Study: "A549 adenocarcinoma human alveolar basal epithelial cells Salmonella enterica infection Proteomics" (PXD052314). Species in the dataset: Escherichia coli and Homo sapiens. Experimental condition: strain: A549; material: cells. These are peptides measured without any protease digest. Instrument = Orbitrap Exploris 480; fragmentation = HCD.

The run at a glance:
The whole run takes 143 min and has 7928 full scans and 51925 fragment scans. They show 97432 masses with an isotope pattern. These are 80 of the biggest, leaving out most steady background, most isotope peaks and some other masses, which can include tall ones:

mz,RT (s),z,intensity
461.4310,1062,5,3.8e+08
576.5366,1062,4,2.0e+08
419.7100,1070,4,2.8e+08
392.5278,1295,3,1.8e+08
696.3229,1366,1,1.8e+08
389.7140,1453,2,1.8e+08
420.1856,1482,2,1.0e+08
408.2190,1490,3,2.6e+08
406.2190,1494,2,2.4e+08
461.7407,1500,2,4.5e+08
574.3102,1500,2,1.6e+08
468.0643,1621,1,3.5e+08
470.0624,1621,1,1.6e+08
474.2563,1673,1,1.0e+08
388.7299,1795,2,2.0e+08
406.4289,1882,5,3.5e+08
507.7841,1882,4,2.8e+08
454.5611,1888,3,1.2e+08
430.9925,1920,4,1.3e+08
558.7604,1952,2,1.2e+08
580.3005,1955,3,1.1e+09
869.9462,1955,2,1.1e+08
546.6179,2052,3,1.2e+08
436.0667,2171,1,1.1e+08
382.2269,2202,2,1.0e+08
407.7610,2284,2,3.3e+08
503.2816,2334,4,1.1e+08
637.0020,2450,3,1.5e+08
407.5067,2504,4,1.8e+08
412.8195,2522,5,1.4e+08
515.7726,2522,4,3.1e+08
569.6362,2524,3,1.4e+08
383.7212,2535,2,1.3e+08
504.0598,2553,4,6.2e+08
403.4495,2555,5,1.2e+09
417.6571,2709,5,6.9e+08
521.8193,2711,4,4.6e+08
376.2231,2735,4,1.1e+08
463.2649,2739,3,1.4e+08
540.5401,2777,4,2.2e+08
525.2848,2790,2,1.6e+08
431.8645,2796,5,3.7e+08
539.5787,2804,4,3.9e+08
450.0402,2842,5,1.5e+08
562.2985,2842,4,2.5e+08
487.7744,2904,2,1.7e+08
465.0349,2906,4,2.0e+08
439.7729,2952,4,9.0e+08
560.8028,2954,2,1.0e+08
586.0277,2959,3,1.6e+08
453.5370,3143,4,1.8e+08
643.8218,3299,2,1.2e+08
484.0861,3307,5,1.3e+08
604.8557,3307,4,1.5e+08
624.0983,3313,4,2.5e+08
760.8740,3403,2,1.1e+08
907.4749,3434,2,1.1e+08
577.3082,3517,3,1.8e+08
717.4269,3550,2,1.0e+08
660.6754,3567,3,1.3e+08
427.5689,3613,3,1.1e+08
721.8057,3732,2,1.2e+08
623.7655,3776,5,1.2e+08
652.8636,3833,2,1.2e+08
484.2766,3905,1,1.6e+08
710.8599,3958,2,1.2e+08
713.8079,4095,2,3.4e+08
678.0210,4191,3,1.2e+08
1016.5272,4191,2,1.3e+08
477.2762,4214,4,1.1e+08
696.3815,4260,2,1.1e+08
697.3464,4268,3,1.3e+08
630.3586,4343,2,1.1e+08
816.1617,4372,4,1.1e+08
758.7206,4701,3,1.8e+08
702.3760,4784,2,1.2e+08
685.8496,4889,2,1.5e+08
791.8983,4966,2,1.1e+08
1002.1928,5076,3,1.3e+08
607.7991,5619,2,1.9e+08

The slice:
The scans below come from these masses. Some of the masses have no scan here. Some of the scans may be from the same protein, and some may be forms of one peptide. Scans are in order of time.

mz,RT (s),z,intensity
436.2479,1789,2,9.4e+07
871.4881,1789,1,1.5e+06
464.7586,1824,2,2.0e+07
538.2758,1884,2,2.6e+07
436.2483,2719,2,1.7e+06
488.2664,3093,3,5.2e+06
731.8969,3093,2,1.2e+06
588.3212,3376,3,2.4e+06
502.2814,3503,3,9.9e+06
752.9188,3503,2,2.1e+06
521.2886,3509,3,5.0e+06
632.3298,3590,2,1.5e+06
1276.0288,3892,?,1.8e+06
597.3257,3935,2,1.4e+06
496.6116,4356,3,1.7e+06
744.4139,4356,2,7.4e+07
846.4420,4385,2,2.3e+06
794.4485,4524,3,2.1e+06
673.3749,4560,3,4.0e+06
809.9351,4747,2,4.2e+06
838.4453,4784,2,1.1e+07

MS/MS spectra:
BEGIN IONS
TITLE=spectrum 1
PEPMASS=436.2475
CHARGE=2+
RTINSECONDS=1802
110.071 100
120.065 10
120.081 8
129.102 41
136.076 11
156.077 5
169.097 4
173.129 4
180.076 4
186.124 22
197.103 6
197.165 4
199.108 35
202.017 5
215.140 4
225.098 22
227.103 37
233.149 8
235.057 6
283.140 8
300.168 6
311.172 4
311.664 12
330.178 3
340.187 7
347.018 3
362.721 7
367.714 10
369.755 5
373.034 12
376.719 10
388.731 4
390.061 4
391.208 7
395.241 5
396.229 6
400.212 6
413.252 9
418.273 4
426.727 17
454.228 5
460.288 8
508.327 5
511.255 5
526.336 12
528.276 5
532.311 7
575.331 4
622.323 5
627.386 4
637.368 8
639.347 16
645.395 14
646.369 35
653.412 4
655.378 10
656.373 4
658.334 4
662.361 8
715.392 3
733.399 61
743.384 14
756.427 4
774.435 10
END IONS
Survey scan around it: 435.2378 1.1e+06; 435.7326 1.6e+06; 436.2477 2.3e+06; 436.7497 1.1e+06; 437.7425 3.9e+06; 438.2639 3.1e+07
Peak assignments:
* 120.065 = y(1)
* 199.108 = a(2)
* 215.140 = y(2)-H2O
* 227.103 = b(2)
* 233.149 = y(2)
* 300.168 = int NGK
* 311.172 = b(6)-H2O++
* 311.664 = b(6)-NH3++
* 340.187 = b(3)
* 367.714 = b(7)-H2O++
* 376.719 = b(7)++
* 413.252 = int LNGK
* 454.228 = b(4)
* 511.255 = b(5)
* 532.311 = y(5)
* 622.323 = b(6)-NH3
* 627.386 = y(6)-H2O
* 639.347 = b(6)
* 645.395 = y(6)
* 756.427 = y(7)-H2O
* 774.435 = y(7)
Interpretation: PELNGKLT
How sure: 0.99

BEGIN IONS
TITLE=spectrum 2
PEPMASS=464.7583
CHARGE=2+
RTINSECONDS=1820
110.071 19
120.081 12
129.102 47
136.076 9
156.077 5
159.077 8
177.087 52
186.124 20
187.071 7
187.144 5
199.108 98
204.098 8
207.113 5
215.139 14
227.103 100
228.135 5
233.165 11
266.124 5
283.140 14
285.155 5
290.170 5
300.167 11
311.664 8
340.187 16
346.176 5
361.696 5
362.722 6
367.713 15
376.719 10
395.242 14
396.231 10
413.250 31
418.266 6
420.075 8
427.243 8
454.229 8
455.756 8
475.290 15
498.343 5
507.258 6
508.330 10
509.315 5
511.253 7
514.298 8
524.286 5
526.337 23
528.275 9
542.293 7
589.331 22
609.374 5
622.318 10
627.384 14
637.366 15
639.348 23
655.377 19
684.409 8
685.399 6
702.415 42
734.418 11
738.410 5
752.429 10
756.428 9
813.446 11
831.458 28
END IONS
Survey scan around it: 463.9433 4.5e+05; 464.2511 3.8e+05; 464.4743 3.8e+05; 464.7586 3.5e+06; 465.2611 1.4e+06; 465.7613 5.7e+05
Relative to scan 1, the neutral mass is about 57.02 Da heavier. Recurring here: scan 1's b(2), b(3), b(4), b(5), b(6) and b(7)++. Shifted by that mass: that scan's y(1) to 177.087 (y(2) here), y(2) to 290.170 (y(3) here), y(5) to 589.331 (y(6) here), y(6) to 702.415 (y(7) here), y(7) to 831.458 (y(8) here).
Peak assignments:
* 159.077 = y(2)-H2O
* 177.087 = y(2)
* 186.124 = int GK
* 187.144 = int LT-CO
* 199.108 = a(2)
* 215.139 = int LT
* 227.103 = b(2)
* 228.135 = int LN
* 285.155 = int LNG
* 290.170 = y(3)
* 300.167 = int NGK
* 311.664 = b(6)-NH3++
* 340.187 = b(3)
* 367.713 = b(7)-H2O++
* 376.719 = b(7)++
* 413.250 = int LNGK
* 418.266 = y(4)
* 427.243 = b(8)++
* 454.229 = b(4)
* 455.756 = precursor-H2O++
* 475.290 = y(5)
* 511.253 = b(5)
* 589.331 = y(6)
* 622.318 = b(6)-NH3
* 639.348 = b(6)
* 684.409 = y(7)-H2O
* 702.415 = y(7)
* 734.418 = b(7)-H2O
* 752.429 = b(7)
* 813.446 = y(8)-H2O
* 831.458 = y(8)
Interpretation: PELNGKLTG
How sure: 0.99

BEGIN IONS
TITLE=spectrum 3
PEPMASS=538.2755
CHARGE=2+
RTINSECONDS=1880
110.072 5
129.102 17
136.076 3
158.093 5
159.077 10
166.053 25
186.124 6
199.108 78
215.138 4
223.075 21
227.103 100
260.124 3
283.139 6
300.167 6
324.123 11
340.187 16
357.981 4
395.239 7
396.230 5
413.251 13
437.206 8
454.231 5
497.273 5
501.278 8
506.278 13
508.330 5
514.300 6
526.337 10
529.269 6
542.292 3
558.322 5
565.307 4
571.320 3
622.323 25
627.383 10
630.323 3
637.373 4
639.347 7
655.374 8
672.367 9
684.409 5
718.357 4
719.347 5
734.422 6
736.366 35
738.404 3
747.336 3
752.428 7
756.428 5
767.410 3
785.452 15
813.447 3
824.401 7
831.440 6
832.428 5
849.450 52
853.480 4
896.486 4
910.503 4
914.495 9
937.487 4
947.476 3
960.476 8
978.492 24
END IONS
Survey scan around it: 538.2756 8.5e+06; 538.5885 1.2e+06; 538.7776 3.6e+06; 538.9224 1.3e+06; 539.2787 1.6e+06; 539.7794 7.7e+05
Against scan 2, this peptide measures about 147.03 Da heavier. Shared peaks include scan 2's b(2), b(3), b(4), b(6) and b(7). Shifted by that mass: that scan's y(2) to 324.123 (y(3) here), y(3) to 437.206 (y(4) here), y(4) to 565.307 (y(5) here), y(5) to 622.323 (y(6) here), y(6) to 736.366 (y(7) here).
Peak assignments:
* 159.077 = y(2)-CH4SO
* 166.053 = y(1)
* 186.124 = int GK
* 199.108 = a(2)
* 215.138 = int LT
* 223.075 = y(2)
* 227.103 = b(2)
* 260.124 = y(3)-CH4SO
* 300.167 = int NGK
* 324.123 = y(3)
* 340.187 = b(3)
* 413.251 = int LNGK
* 437.206 = y(4)
* 454.231 = b(4)
* 506.278 = precursor-CH4SO++
* 529.269 = precursor-H2O++
* 558.322 = y(6)-CH4SO
* 565.307 = y(5)
* 622.323 = y(6)
* 639.347 = b(6)
* 672.367 = y(7)-CH4SO
* 718.357 = y(7)-H2O
* 734.422 = b(7)-H2O
* 736.366 = y(7)
* 752.428 = b(7)
* 785.452 = y(8)-CH4SO
* 831.440 = y(8)-H2O
* 832.428 = y(8)-NH3
* 849.450 = y(8)
* 853.480 = b(8)
* 910.503 = b(9)
* 914.495 = y(9)-CH4SO
* 960.476 = y(9)-H2O
* 978.492 = y(9)
Interpretation: PELNGKLTGM(ox)
How sure: 0.99

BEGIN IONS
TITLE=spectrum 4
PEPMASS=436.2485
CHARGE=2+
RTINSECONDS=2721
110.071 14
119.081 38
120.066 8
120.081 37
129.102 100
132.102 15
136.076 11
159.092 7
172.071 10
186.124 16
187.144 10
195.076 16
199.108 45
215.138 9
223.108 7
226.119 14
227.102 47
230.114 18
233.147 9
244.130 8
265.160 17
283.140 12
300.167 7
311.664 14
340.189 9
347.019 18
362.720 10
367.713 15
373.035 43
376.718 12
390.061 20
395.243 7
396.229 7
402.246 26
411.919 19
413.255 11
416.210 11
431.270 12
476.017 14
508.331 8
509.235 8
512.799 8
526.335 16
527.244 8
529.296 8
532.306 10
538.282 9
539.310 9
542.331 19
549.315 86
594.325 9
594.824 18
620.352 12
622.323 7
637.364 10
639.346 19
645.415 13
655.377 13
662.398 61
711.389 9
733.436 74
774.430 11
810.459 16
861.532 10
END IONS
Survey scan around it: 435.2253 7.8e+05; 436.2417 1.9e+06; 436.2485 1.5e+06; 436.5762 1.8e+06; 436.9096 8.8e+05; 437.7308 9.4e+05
Same precursor as scan 1, but 15 min later. Shared peaks include scan 1's b(2), b(3), b(6), b(7)++, y(1), y(2), y(5) and y(7).
Peak assignments:
* 120.066 = y(1)
* 199.108 = a(2)
* 215.138 = y(2)-H2O
* 227.102 = b(2)
* 233.147 = y(2)
* 311.664 = b(6)-NH3++
* 340.189 = b(3)
* 367.713 = b(7)-H2O++
* 376.718 = b(7)++
* 532.306 = y(5)
* 622.323 = b(6)-NH3
* 639.346 = b(6)
* 774.430 = y(7)
Interpretation: PELNGKLT
How sure: 0.98
Probably mixed in: TQTDKALFNRL [z=3] - y(1) 132.102, b(2) 230.114, y(3) 402.246, y(4) 549.315, y(5) 662.398, y(6) 733.436, y(7) 861.532

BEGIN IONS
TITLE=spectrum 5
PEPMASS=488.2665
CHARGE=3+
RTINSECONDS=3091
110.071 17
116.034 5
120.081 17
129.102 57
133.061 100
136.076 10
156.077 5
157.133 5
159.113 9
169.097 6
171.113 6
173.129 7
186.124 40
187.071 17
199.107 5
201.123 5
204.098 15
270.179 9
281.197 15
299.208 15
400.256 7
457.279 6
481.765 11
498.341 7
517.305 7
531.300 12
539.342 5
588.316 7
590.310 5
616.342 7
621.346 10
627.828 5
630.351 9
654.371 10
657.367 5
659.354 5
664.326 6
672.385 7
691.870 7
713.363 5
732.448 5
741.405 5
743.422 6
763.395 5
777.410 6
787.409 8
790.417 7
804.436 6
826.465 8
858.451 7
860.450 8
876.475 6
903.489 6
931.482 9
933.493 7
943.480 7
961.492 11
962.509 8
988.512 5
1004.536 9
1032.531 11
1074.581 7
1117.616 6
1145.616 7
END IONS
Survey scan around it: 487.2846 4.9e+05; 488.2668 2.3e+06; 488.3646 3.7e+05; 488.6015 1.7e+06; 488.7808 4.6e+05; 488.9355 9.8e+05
Peak assignments:
* 116.034 = y(1)-NH3
* 120.081 = F immonium
* 133.061 = y(1)
* 169.097 = b(2)-NH3
* 171.113 = int PT-CO
* 186.124 = b(2)
* 187.071 = y(2)-NH3
* 199.107 = int PT
* 204.098 = y(2)
* 281.197 = b(3)-H2O
* 299.208 = b(3)
* 400.256 = b(4)
* 457.279 = b(5)
* 481.765 = b(9)++
* 531.300 = b(10)++
* 588.316 = b(6)
* 621.346 = b(12)-H2O++
* 630.351 = b(12)++
* 657.367 = y(6)
* 659.354 = b(7)
* 787.409 = y(7)-NH3
* 804.436 = y(7)
* 858.451 = y(8)-NH3
* 988.512 = y(9)-H2O
Interpretation: GKLTGMAFRVPTAN
How sure: 0.99

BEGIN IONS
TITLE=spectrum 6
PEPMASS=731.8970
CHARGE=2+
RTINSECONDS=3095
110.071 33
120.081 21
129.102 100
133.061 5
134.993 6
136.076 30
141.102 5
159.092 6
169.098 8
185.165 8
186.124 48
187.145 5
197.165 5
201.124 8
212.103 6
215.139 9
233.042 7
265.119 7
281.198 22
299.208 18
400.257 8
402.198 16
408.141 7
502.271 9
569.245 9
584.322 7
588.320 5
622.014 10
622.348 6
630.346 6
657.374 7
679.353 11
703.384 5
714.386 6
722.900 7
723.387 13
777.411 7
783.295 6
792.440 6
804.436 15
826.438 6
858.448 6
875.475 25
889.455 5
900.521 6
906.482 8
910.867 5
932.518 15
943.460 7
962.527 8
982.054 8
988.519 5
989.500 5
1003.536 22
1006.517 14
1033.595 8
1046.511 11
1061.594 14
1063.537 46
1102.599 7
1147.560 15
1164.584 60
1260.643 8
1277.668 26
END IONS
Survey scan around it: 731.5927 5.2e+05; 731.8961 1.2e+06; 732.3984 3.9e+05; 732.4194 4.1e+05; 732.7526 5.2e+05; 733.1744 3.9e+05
Same neutral mass as scan 5, at another charge and at about the same time. The peaks in common include scan 5's b(2), b(3), b(4), b(6), b(12)++, y(1), y(6) and y(7).
Peak assignments:
* 120.081 = F immonium
* 133.061 = y(1)
* 169.098 = b(2)-NH3
* 186.124 = b(2)
* 187.145 = int LT-CO
* 215.139 = int LT
* 281.198 = b(3)-H2O
* 299.208 = b(3)
* 400.257 = b(4)
* 402.198 = y(4)
* 588.320 = b(6)
* 630.346 = b(12)++
* 657.374 = y(6)
* 703.384 = y(13)++
* 723.387 = precursor-NH3++
* 804.436 = y(7)
* 858.448 = y(8)-NH3
* 875.475 = y(8)
* 962.527 = b(9)
* 1006.517 = y(9)
* 1033.595 = a(10)
* 1046.511 = y(10)-NH3
* 1061.594 = b(10)
* 1063.537 = y(10)
* 1147.560 = y(11)-NH3
* 1164.584 = y(11)
* 1260.643 = y(12)-NH3
* 1277.668 = y(12)
Interpretation: GKLTGMAFRVPTAN
How sure: 0.99

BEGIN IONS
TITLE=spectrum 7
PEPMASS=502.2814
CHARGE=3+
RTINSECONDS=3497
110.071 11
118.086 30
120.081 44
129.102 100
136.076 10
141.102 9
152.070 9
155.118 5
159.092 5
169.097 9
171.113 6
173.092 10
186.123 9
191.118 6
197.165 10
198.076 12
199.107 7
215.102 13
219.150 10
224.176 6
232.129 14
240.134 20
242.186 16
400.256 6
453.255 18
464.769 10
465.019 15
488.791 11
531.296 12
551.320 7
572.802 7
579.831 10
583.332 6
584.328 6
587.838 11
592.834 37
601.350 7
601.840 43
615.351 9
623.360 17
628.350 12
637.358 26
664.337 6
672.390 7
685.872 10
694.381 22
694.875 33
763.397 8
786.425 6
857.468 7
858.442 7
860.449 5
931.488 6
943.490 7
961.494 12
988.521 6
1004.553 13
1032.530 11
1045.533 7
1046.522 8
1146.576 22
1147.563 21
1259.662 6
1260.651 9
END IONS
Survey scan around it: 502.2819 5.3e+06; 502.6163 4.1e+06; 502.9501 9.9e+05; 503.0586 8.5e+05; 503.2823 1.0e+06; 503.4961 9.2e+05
Peak assignments:
* 118.086 = y(1)
* 120.081 = F immonium
* 215.102 = y(2)-NH3
* 224.176 = b(2)-H2O
* 232.129 = y(2)
* 242.186 = b(2)
* 400.256 = b(4)
* 453.255 = b(8)++
* 531.296 = b(5)
* 551.320 = b(10)++
* 572.802 = y(11)-H2O++
* 584.328 = b(6)-H2O
* 592.834 = b(11)-H2O++
* 601.840 = b(11)++
* 628.350 = b(12)-H2O++
* 637.358 = b(12)++
* 685.872 = b(13)-NH3++
* 694.381 = b(13)++
Interpretation: KLTGMAFRVPTANV
How sure: 0.99

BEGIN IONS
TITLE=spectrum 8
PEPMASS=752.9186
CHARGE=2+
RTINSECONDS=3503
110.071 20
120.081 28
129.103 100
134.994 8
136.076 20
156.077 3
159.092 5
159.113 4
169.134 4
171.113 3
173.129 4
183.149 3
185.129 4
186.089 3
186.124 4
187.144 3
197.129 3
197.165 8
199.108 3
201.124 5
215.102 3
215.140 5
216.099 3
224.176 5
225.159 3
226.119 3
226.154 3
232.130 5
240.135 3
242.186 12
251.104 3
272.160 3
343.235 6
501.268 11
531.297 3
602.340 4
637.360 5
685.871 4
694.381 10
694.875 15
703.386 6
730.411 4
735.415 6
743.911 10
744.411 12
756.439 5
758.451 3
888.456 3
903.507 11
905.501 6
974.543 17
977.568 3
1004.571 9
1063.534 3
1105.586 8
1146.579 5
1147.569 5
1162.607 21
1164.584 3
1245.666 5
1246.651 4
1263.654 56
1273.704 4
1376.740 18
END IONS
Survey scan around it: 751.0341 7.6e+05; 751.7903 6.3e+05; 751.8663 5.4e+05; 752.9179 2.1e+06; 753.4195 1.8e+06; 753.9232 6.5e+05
Same neutral mass as scan 7, in a different charge state and at about the same time. The peaks in common include scan 7's b(2), b(5), b(12)++, b(13)++ and y(2).
Peak assignments:
* 120.081 = F immonium
* 169.134 = int VP-CO
* 171.113 = int PT-CO
* 186.089 = int AN
* 187.144 = int LT-CO
* 197.129 = int VP
* 199.108 = int PT
* 215.102 = y(2)-NH3
* 215.140 = int LT
* 224.176 = b(2)-H2O
* 225.159 = b(2)-NH3
* 232.130 = y(2)
* 242.186 = b(2)
* 272.160 = int LTG
* 343.235 = b(3)
* 501.268 = y(5)
* 531.297 = b(5)
* 602.340 = b(6)
* 637.360 = b(12)++
* 685.871 = b(13)-NH3++
* 694.381 = b(13)++
* 743.911 = precursor-H2O++
* 744.411 = precursor-NH3++
* 756.439 = y(7)
* 903.507 = y(8)
* 905.501 = b(8)
* 974.543 = y(9)
* 1004.571 = b(9)
* 1105.586 = y(10)
* 1162.607 = y(11)
* 1263.654 = y(12)
* 1273.704 = b(12)
* 1376.740 = y(13)
Interpretation: KLTGMAFRVPTANV
How sure: 0.99

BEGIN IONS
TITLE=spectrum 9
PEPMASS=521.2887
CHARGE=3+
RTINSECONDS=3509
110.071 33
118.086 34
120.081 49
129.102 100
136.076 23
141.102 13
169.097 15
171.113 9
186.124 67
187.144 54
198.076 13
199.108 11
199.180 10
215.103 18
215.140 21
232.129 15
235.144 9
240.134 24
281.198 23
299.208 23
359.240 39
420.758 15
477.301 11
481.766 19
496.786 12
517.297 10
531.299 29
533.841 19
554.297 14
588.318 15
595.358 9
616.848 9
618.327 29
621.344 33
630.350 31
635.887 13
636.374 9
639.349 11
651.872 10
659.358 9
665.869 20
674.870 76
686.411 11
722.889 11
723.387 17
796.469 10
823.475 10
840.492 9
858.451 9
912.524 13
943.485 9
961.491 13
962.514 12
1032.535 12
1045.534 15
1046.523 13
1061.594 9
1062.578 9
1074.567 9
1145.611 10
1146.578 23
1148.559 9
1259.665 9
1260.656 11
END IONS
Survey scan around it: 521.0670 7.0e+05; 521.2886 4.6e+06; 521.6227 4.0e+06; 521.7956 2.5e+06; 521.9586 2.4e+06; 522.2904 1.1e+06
Relative to scan 8, the neutral mass is about 57.02 Da heavier. The peaks in common include scan 8's y(2). Moved by the same mass, divided by the ion's charge: that scan's b(2) to 299.208 (b(3) here), b(5) to 588.318 (b(6) here), b(6) to 659.358 (b(7) here), b(9) to 1061.594 (b(10) here), b(12)++ to 665.869 (b(13)++ here).
Peak assignments:
* 118.086 = y(1)
* 120.081 = F immonium
* 141.102 = b(3)-H2O++
* 169.097 = b(2)-NH3
* 186.124 = b(2)
* 215.103 = y(2)-NH3
* 232.129 = y(2)
* 281.198 = b(3)-H2O
* 299.208 = b(3)
* 481.766 = b(9)++
* 531.299 = b(10)++
* 588.318 = b(6)
* 621.344 = b(12)-H2O++
* 630.350 = b(12)++
* 659.358 = b(7)
* 665.869 = b(13)++
* 722.889 = b(14)++
* 723.387 = b(14)++ isotope
* 1061.594 = b(10)
Interpretation: GKLTGMAFRVPTANV
How sure: 0.99

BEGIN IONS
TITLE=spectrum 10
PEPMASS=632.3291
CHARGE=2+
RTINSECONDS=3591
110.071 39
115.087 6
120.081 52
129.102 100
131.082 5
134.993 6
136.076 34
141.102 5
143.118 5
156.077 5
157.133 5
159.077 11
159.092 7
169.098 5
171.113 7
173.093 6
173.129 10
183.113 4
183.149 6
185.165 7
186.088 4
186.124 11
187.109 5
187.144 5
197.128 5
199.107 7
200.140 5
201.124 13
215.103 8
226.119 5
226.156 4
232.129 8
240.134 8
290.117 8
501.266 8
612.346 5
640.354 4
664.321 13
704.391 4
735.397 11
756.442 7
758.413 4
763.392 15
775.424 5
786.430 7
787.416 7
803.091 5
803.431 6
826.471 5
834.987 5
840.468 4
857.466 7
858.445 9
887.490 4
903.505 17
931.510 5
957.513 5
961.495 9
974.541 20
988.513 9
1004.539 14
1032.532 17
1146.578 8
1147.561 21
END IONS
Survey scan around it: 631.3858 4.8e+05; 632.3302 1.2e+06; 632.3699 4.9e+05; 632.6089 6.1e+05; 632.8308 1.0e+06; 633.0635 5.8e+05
Compared with scan 7, this peptide measures about 241.18 Da lighter. Shared peaks include scan 7's y(2). Moved by the same mass: scan 7's b(4) to 159.077 (b(2) here), b(5) to 290.117 (b(3) here).
Peak assignments:
* 120.081 = F immonium
* 131.082 = a(2)
* 159.077 = b(2)
* 215.103 = y(2)-NH3
* 232.129 = y(2)
* 290.117 = b(3)
* 501.266 = y(5)
* 664.321 = b(6)
* 735.397 = a(7)
* 756.442 = y(7)
* 763.392 = b(7)
* 903.505 = y(8)
* 957.513 = y(9)-NH3
* 961.495 = b(9)
* 974.541 = y(9)
* 1004.539 = a(10)
* 1032.532 = b(10)
* 1146.578 = b(11)
Interpretation: TGMAFRVPTANV
How sure: 0.99

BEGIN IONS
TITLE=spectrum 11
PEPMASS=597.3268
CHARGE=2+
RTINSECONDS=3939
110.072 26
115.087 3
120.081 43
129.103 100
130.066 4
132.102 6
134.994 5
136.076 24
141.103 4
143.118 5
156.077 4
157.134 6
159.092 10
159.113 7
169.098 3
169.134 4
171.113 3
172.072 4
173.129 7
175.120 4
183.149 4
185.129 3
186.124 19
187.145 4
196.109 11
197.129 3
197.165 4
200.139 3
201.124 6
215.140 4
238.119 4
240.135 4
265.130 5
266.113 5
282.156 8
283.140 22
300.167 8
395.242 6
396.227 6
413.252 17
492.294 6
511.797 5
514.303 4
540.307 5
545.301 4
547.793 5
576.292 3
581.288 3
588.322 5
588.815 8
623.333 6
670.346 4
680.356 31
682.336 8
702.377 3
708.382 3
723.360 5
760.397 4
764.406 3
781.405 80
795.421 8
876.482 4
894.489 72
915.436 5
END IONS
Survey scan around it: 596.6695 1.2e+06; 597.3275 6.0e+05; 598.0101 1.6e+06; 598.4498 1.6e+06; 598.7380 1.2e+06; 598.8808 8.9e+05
Peak assignments:
* 120.081 = F immonium
* 172.072 = b(2)
* 186.124 = int GK
* 187.145 = int LT-CO
* 197.129 = int LT-H2O
* 215.140 = int LT
* 282.156 = b(3)-H2O
* 283.140 = b(3)-NH3
* 300.167 = b(3)
* 395.242 = b(4)-H2O
* 396.227 = b(4)-NH3
* 413.252 = b(4)
* 492.294 = y(4)
* 511.797 = y(9)++
* 514.303 = b(5)
* 540.307 = y(10)++
* 588.322 = precursor-H2O++
* 588.815 = precursor-NH3++
* 623.333 = y(5)
* 680.356 = y(6)
* 781.405 = y(7)
* 876.482 = y(8)-H2O
* 894.489 = y(8)
Interpretation: NGKLTGMAFRV
How sure: 0.99

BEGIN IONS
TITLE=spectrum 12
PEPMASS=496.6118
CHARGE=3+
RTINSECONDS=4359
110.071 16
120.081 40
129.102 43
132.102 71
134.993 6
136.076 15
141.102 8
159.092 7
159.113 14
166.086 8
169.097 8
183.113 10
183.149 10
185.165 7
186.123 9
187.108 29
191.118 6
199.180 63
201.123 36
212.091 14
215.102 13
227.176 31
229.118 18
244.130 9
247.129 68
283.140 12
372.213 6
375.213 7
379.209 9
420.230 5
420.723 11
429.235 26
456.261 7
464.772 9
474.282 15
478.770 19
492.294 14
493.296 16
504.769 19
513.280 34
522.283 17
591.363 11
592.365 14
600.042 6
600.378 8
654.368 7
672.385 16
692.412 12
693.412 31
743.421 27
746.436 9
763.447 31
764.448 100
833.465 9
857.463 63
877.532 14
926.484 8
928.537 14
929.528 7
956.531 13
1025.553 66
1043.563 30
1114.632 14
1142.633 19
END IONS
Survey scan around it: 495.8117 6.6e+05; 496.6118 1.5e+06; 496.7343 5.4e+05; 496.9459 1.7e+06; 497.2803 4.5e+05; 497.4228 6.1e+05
Peak assignments:
* 120.081 = F immonium
* 132.102 = y(1)
* 159.113 = int VS-CO
* 169.097 = int VS-H2O
* 187.108 = int VS
* 191.118 = a(2)
* 215.102 = int VD
* 229.118 = y(2)-H2O
* 247.129 = y(2)
* 372.213 = b(7)++
* 375.213 = b(3)
* 420.230 = b(8)-H2O++
* 420.723 = b(8)-NH3++
* 429.235 = b(8)++
* 474.282 = b(4)
* 478.770 = b(9)++
* 513.280 = b(10)-H2O++
* 522.283 = b(10)++
* 654.368 = b(6)-H2O
* 672.385 = b(6)
* 743.421 = b(7)
* 857.463 = b(8)
* 928.537 = a(9)
* 956.531 = b(9)
* 1025.553 = b(10)-H2O
* 1043.563 = b(10)
* 1114.632 = a(11)
* 1142.633 = b(11)
Interpretation: AFRVPTANVSVVDL
How sure: 0.99

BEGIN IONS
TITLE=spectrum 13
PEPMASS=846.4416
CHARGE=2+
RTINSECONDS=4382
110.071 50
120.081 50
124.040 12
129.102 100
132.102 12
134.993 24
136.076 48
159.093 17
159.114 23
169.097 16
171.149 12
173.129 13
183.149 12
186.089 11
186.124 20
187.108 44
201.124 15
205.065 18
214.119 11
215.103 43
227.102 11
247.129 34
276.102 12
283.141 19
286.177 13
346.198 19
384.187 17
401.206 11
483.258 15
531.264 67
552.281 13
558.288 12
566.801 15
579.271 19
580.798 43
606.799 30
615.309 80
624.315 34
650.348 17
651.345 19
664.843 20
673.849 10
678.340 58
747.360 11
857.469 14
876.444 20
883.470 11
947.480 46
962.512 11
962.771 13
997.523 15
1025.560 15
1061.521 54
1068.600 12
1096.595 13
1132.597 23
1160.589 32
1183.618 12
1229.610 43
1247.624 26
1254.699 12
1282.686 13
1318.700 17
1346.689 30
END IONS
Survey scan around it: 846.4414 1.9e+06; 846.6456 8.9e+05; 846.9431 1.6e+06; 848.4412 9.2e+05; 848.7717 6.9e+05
Compared with scan 12, this peptide measures about 204.06 Da heavier. Recurring here: scan 12's y(1) and y(2). Moved by the same mass: scan 12's b(3) to 579.271 (b(5) here), b(4) to 678.340 (b(6) here), b(6) to 876.444 (b(8) here), b(7) to 947.480 (b(9) here), b(8) to 1061.521 (b(10) here).
Peak assignments:
* 120.081 = F immonium
* 132.102 = y(1)
* 159.114 = int VS-CO
* 169.097 = int VS-H2O
* 186.089 = int AN
* 186.124 = int NV-CO
* 187.108 = int VS
* 205.065 = b(2)
* 214.119 = int NV
* 215.103 = int VD
* 247.129 = y(2)
* 276.102 = b(3)
* 286.177 = int VSV
* 346.198 = y(3)
* 384.187 = int PTAN
* 401.206 = int SVVD
* 483.258 = int PTANV
* 531.264 = b(10)++
* 579.271 = b(5)
* 580.798 = b(11)++
* 615.309 = b(12)-H2O++
* 624.315 = b(12)++
* 650.348 = a(6)
* 664.843 = b(13)-H2O++
* 673.849 = b(13)++
* 678.340 = b(6)
* 876.444 = b(8)
* 947.480 = b(9)
* 997.523 = y(10)-NH3
* 1061.521 = b(10)
* 1096.595 = y(11)-NH3
* 1132.597 = a(11)
* 1160.589 = b(11)
* 1183.618 = b(12)-CH4SO
* 1229.610 = b(12)-H2O
* 1247.624 = b(12)
* 1282.686 = b(13)-CH4SO
* 1318.700 = a(13)
* 1346.689 = b(13)
Interpretation: GM(ox)AFRVPTANVSVVDL
How sure: 0.99

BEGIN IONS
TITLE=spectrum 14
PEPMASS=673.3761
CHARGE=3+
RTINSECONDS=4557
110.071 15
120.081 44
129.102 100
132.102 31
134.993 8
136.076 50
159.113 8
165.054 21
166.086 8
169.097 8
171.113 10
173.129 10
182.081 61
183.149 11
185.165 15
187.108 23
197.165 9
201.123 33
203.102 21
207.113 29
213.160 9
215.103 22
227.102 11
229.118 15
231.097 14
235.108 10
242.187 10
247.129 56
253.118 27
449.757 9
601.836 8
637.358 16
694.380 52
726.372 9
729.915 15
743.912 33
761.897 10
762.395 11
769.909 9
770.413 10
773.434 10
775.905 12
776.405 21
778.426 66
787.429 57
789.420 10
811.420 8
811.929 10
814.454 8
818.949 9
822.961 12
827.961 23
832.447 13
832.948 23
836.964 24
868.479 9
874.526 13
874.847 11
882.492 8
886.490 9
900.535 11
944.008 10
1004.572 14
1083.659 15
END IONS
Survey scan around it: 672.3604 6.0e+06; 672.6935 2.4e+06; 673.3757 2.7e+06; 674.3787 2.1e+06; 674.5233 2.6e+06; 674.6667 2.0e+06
Relative to scan 8, the neutral mass is about 513.28 Da heavier. The peaks in common include that scan's b(2), b(9), b(12)++ and b(13)++.
Peak assignments:
* 120.081 = F immonium
* 132.102 = y(1)
* 229.118 = y(2)-H2O
* 242.187 = b(2)
* 247.129 = y(2)
* 601.836 = b(11)++
* 637.358 = b(12)++
* 694.380 = b(13)++
* 743.912 = b(14)++
* 778.426 = b(15)-H2O++
* 787.429 = b(15)++
* 827.961 = b(16)-H2O++
* 836.964 = b(16)++
* 886.490 = b(17)++
* 944.008 = b(18)++
* 1004.572 = b(9)
Interpretation: KLTGMAFRVPTANVSVVDL
How sure: 0.99

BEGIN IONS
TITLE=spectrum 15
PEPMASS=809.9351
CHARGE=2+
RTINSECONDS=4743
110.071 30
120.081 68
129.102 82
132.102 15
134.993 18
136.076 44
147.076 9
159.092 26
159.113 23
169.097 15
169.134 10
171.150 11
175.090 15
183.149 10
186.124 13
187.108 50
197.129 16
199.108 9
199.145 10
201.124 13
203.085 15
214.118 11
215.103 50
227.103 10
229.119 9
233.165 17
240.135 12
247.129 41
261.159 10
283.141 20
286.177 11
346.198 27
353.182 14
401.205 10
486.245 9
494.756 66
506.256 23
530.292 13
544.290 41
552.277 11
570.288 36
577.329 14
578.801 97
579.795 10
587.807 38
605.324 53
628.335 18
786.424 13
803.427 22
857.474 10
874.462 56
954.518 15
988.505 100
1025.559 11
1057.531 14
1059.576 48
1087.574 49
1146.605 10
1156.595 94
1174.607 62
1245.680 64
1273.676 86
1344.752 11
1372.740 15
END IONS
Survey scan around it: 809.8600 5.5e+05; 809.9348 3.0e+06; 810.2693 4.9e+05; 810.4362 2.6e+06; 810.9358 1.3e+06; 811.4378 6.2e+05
Against scan 12, the neutral mass is about 131.04 Da heavier. Shared peaks include scan 12's y(1) and y(2). Shifted by that mass: scan 12's b(3) to 506.256 (b(4) here), b(4) to 605.324 (b(5) here), b(6) to 803.427 (b(7) here), b(7) to 874.462 (b(8) here), b(8) to 988.505 (b(9) here).
Peak assignments:
* 120.081 = F immonium
* 132.102 = y(1)
* 159.113 = int VS-CO
* 169.097 = int VS-H2O
* 169.134 = int VP-CO
* 171.150 = int VV-CO
* 175.090 = a(2)
* 186.124 = int NV-CO
* 187.108 = int VS
* 197.129 = int VP
* 199.108 = int PT
* 199.145 = int VV
* 203.085 = b(2)
* 214.118 = int NV
* 215.103 = int VD
* 229.119 = y(2)-H2O
* 247.129 = y(2)
* 286.177 = int VSV
* 346.198 = y(3)
* 401.205 = int SVVD
* 486.245 = b(9)-NH3++
* 494.756 = b(9)++
* 506.256 = b(4)
* 544.290 = b(10)++
* 570.288 = int PTANVS
* 577.329 = a(5)
* 578.801 = b(11)-H2O++
* 587.807 = b(11)++
* 605.324 = b(5)
* 628.335 = b(12)-H2O++
* 803.427 = b(7)
* 874.462 = b(8)
* 988.505 = b(9)
* 1059.576 = a(10)
* 1087.574 = b(10)
* 1146.605 = a(11)
* 1156.595 = b(11)-H2O
* 1174.607 = b(11)
* 1245.680 = a(12)
* 1273.676 = b(12)
* 1344.752 = a(13)
* 1372.740 = b(13)
Interpretation: MAFRVPTANVSVVDL
How sure: 0.99

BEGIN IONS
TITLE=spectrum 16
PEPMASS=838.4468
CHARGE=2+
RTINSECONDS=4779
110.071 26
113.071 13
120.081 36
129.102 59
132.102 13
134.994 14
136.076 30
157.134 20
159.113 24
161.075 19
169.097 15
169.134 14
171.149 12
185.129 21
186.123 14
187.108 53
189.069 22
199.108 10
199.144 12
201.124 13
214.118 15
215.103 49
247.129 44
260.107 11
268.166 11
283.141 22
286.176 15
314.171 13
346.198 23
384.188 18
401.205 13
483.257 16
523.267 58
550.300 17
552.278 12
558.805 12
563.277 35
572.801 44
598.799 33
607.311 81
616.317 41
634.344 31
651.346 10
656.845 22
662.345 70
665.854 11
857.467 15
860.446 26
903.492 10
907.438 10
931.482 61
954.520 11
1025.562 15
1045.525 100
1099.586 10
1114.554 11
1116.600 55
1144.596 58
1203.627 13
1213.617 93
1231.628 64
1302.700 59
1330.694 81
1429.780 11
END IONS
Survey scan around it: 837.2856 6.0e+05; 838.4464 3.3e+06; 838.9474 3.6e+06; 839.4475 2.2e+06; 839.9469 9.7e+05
Relative to scan 13, this peptide measures about 15.99 Da lighter. The peaks in common include scan 13's y(1), y(2) and y(3). Shifted by that mass: scan 13's b(2) to 189.069, b(3) to 260.107, b(5) to 563.277, b(6) to 662.345, b(8) to 860.446.
Peak assignments:
* 120.081 = F immonium
* 132.102 = y(1)
* 159.113 = int VS-CO
* 161.075 = a(2)
* 169.097 = int VS-H2O
* 171.149 = int VV-CO
* 186.123 = int NV-CO
* 187.108 = int VS
* 189.069 = b(2)
* 199.108 = int PT
* 199.144 = int VV
* 214.118 = int NV
* 215.103 = int VD
* 247.129 = y(2)
* 260.107 = b(3)
* 268.166 = int VSV-H2O
* 286.176 = int VSV
* 314.171 = int VVD
* 346.198 = y(3)
* 384.188 = int PTAN
* 401.205 = int SVVD
* 483.257 = int PTANV
* 523.267 = b(10)++
* 563.277 = b(5)
* 572.801 = b(11)++
* 607.311 = b(12)-H2O++
* 616.317 = b(12)++
* 656.845 = b(13)-H2O++
* 662.345 = b(6)
* 665.854 = b(13)++
* 860.446 = b(8)
* 903.492 = a(9)
* 931.482 = b(9)
* 1045.525 = b(10)
* 1116.600 = a(11)
* 1144.596 = b(11)
* 1203.627 = a(12)
* 1213.617 = b(12)-H2O
* 1231.628 = b(12)
* 1302.700 = a(13)
* 1330.694 = b(13)
Interpretation: GMAFRVPTANVSVVDL
How sure: 0.99

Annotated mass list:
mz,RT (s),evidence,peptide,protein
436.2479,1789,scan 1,PELNGKLT,GAPDH (or a close relative)
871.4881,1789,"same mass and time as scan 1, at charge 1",PELNGKLT,GAPDH (or a close relative)
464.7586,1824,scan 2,PELNGKLTG,GAPDH (or a close relative)
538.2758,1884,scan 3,PELNGKLTGM(ox),GAPDH (or a close relative)
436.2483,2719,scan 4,PELNGKLT,GAPDH (or a close relative)
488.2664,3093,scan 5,GKLTGMAFRVPTAN,GAPDH
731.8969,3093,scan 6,GKLTGMAFRVPTAN,GAPDH
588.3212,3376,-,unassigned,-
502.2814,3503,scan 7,KLTGMAFRVPTANV,GAPDH
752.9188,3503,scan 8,KLTGMAFRVPTANV,GAPDH
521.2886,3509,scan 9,GKLTGMAFRVPTANV,GAPDH
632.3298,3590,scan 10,TGMAFRVPTANV,GAPDH
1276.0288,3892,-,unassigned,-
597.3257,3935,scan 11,NGKLTGMAFRV,GAPDH (or a close relative)
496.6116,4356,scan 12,AFRVPTANVSVVDL,GAPDH
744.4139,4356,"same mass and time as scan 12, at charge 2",AFRVPTANVSVVDL,GAPDH
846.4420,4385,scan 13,GM(ox)AFRVPTANVSVVDL,GAPDH
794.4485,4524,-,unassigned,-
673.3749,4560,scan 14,KLTGMAFRVPTANVSVVDL,GAPDH
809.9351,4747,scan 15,MAFRVPTANVSVVDL,GAPDH
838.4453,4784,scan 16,GMAFRVPTANVSVVDL,GAPDH

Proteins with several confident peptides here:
- Scans 1, 2, 3, 4, 5, 6, 7, 8, 9, 10, 11, 12, 13, 14, 15 and 16: 12 peptides of Glyceraldehyde-3-phosphate dehydrogenase (GAPDH, P04406). These scans cover residues 222-245 of its 335 residues. 4 of the peptides could also come from a close relative.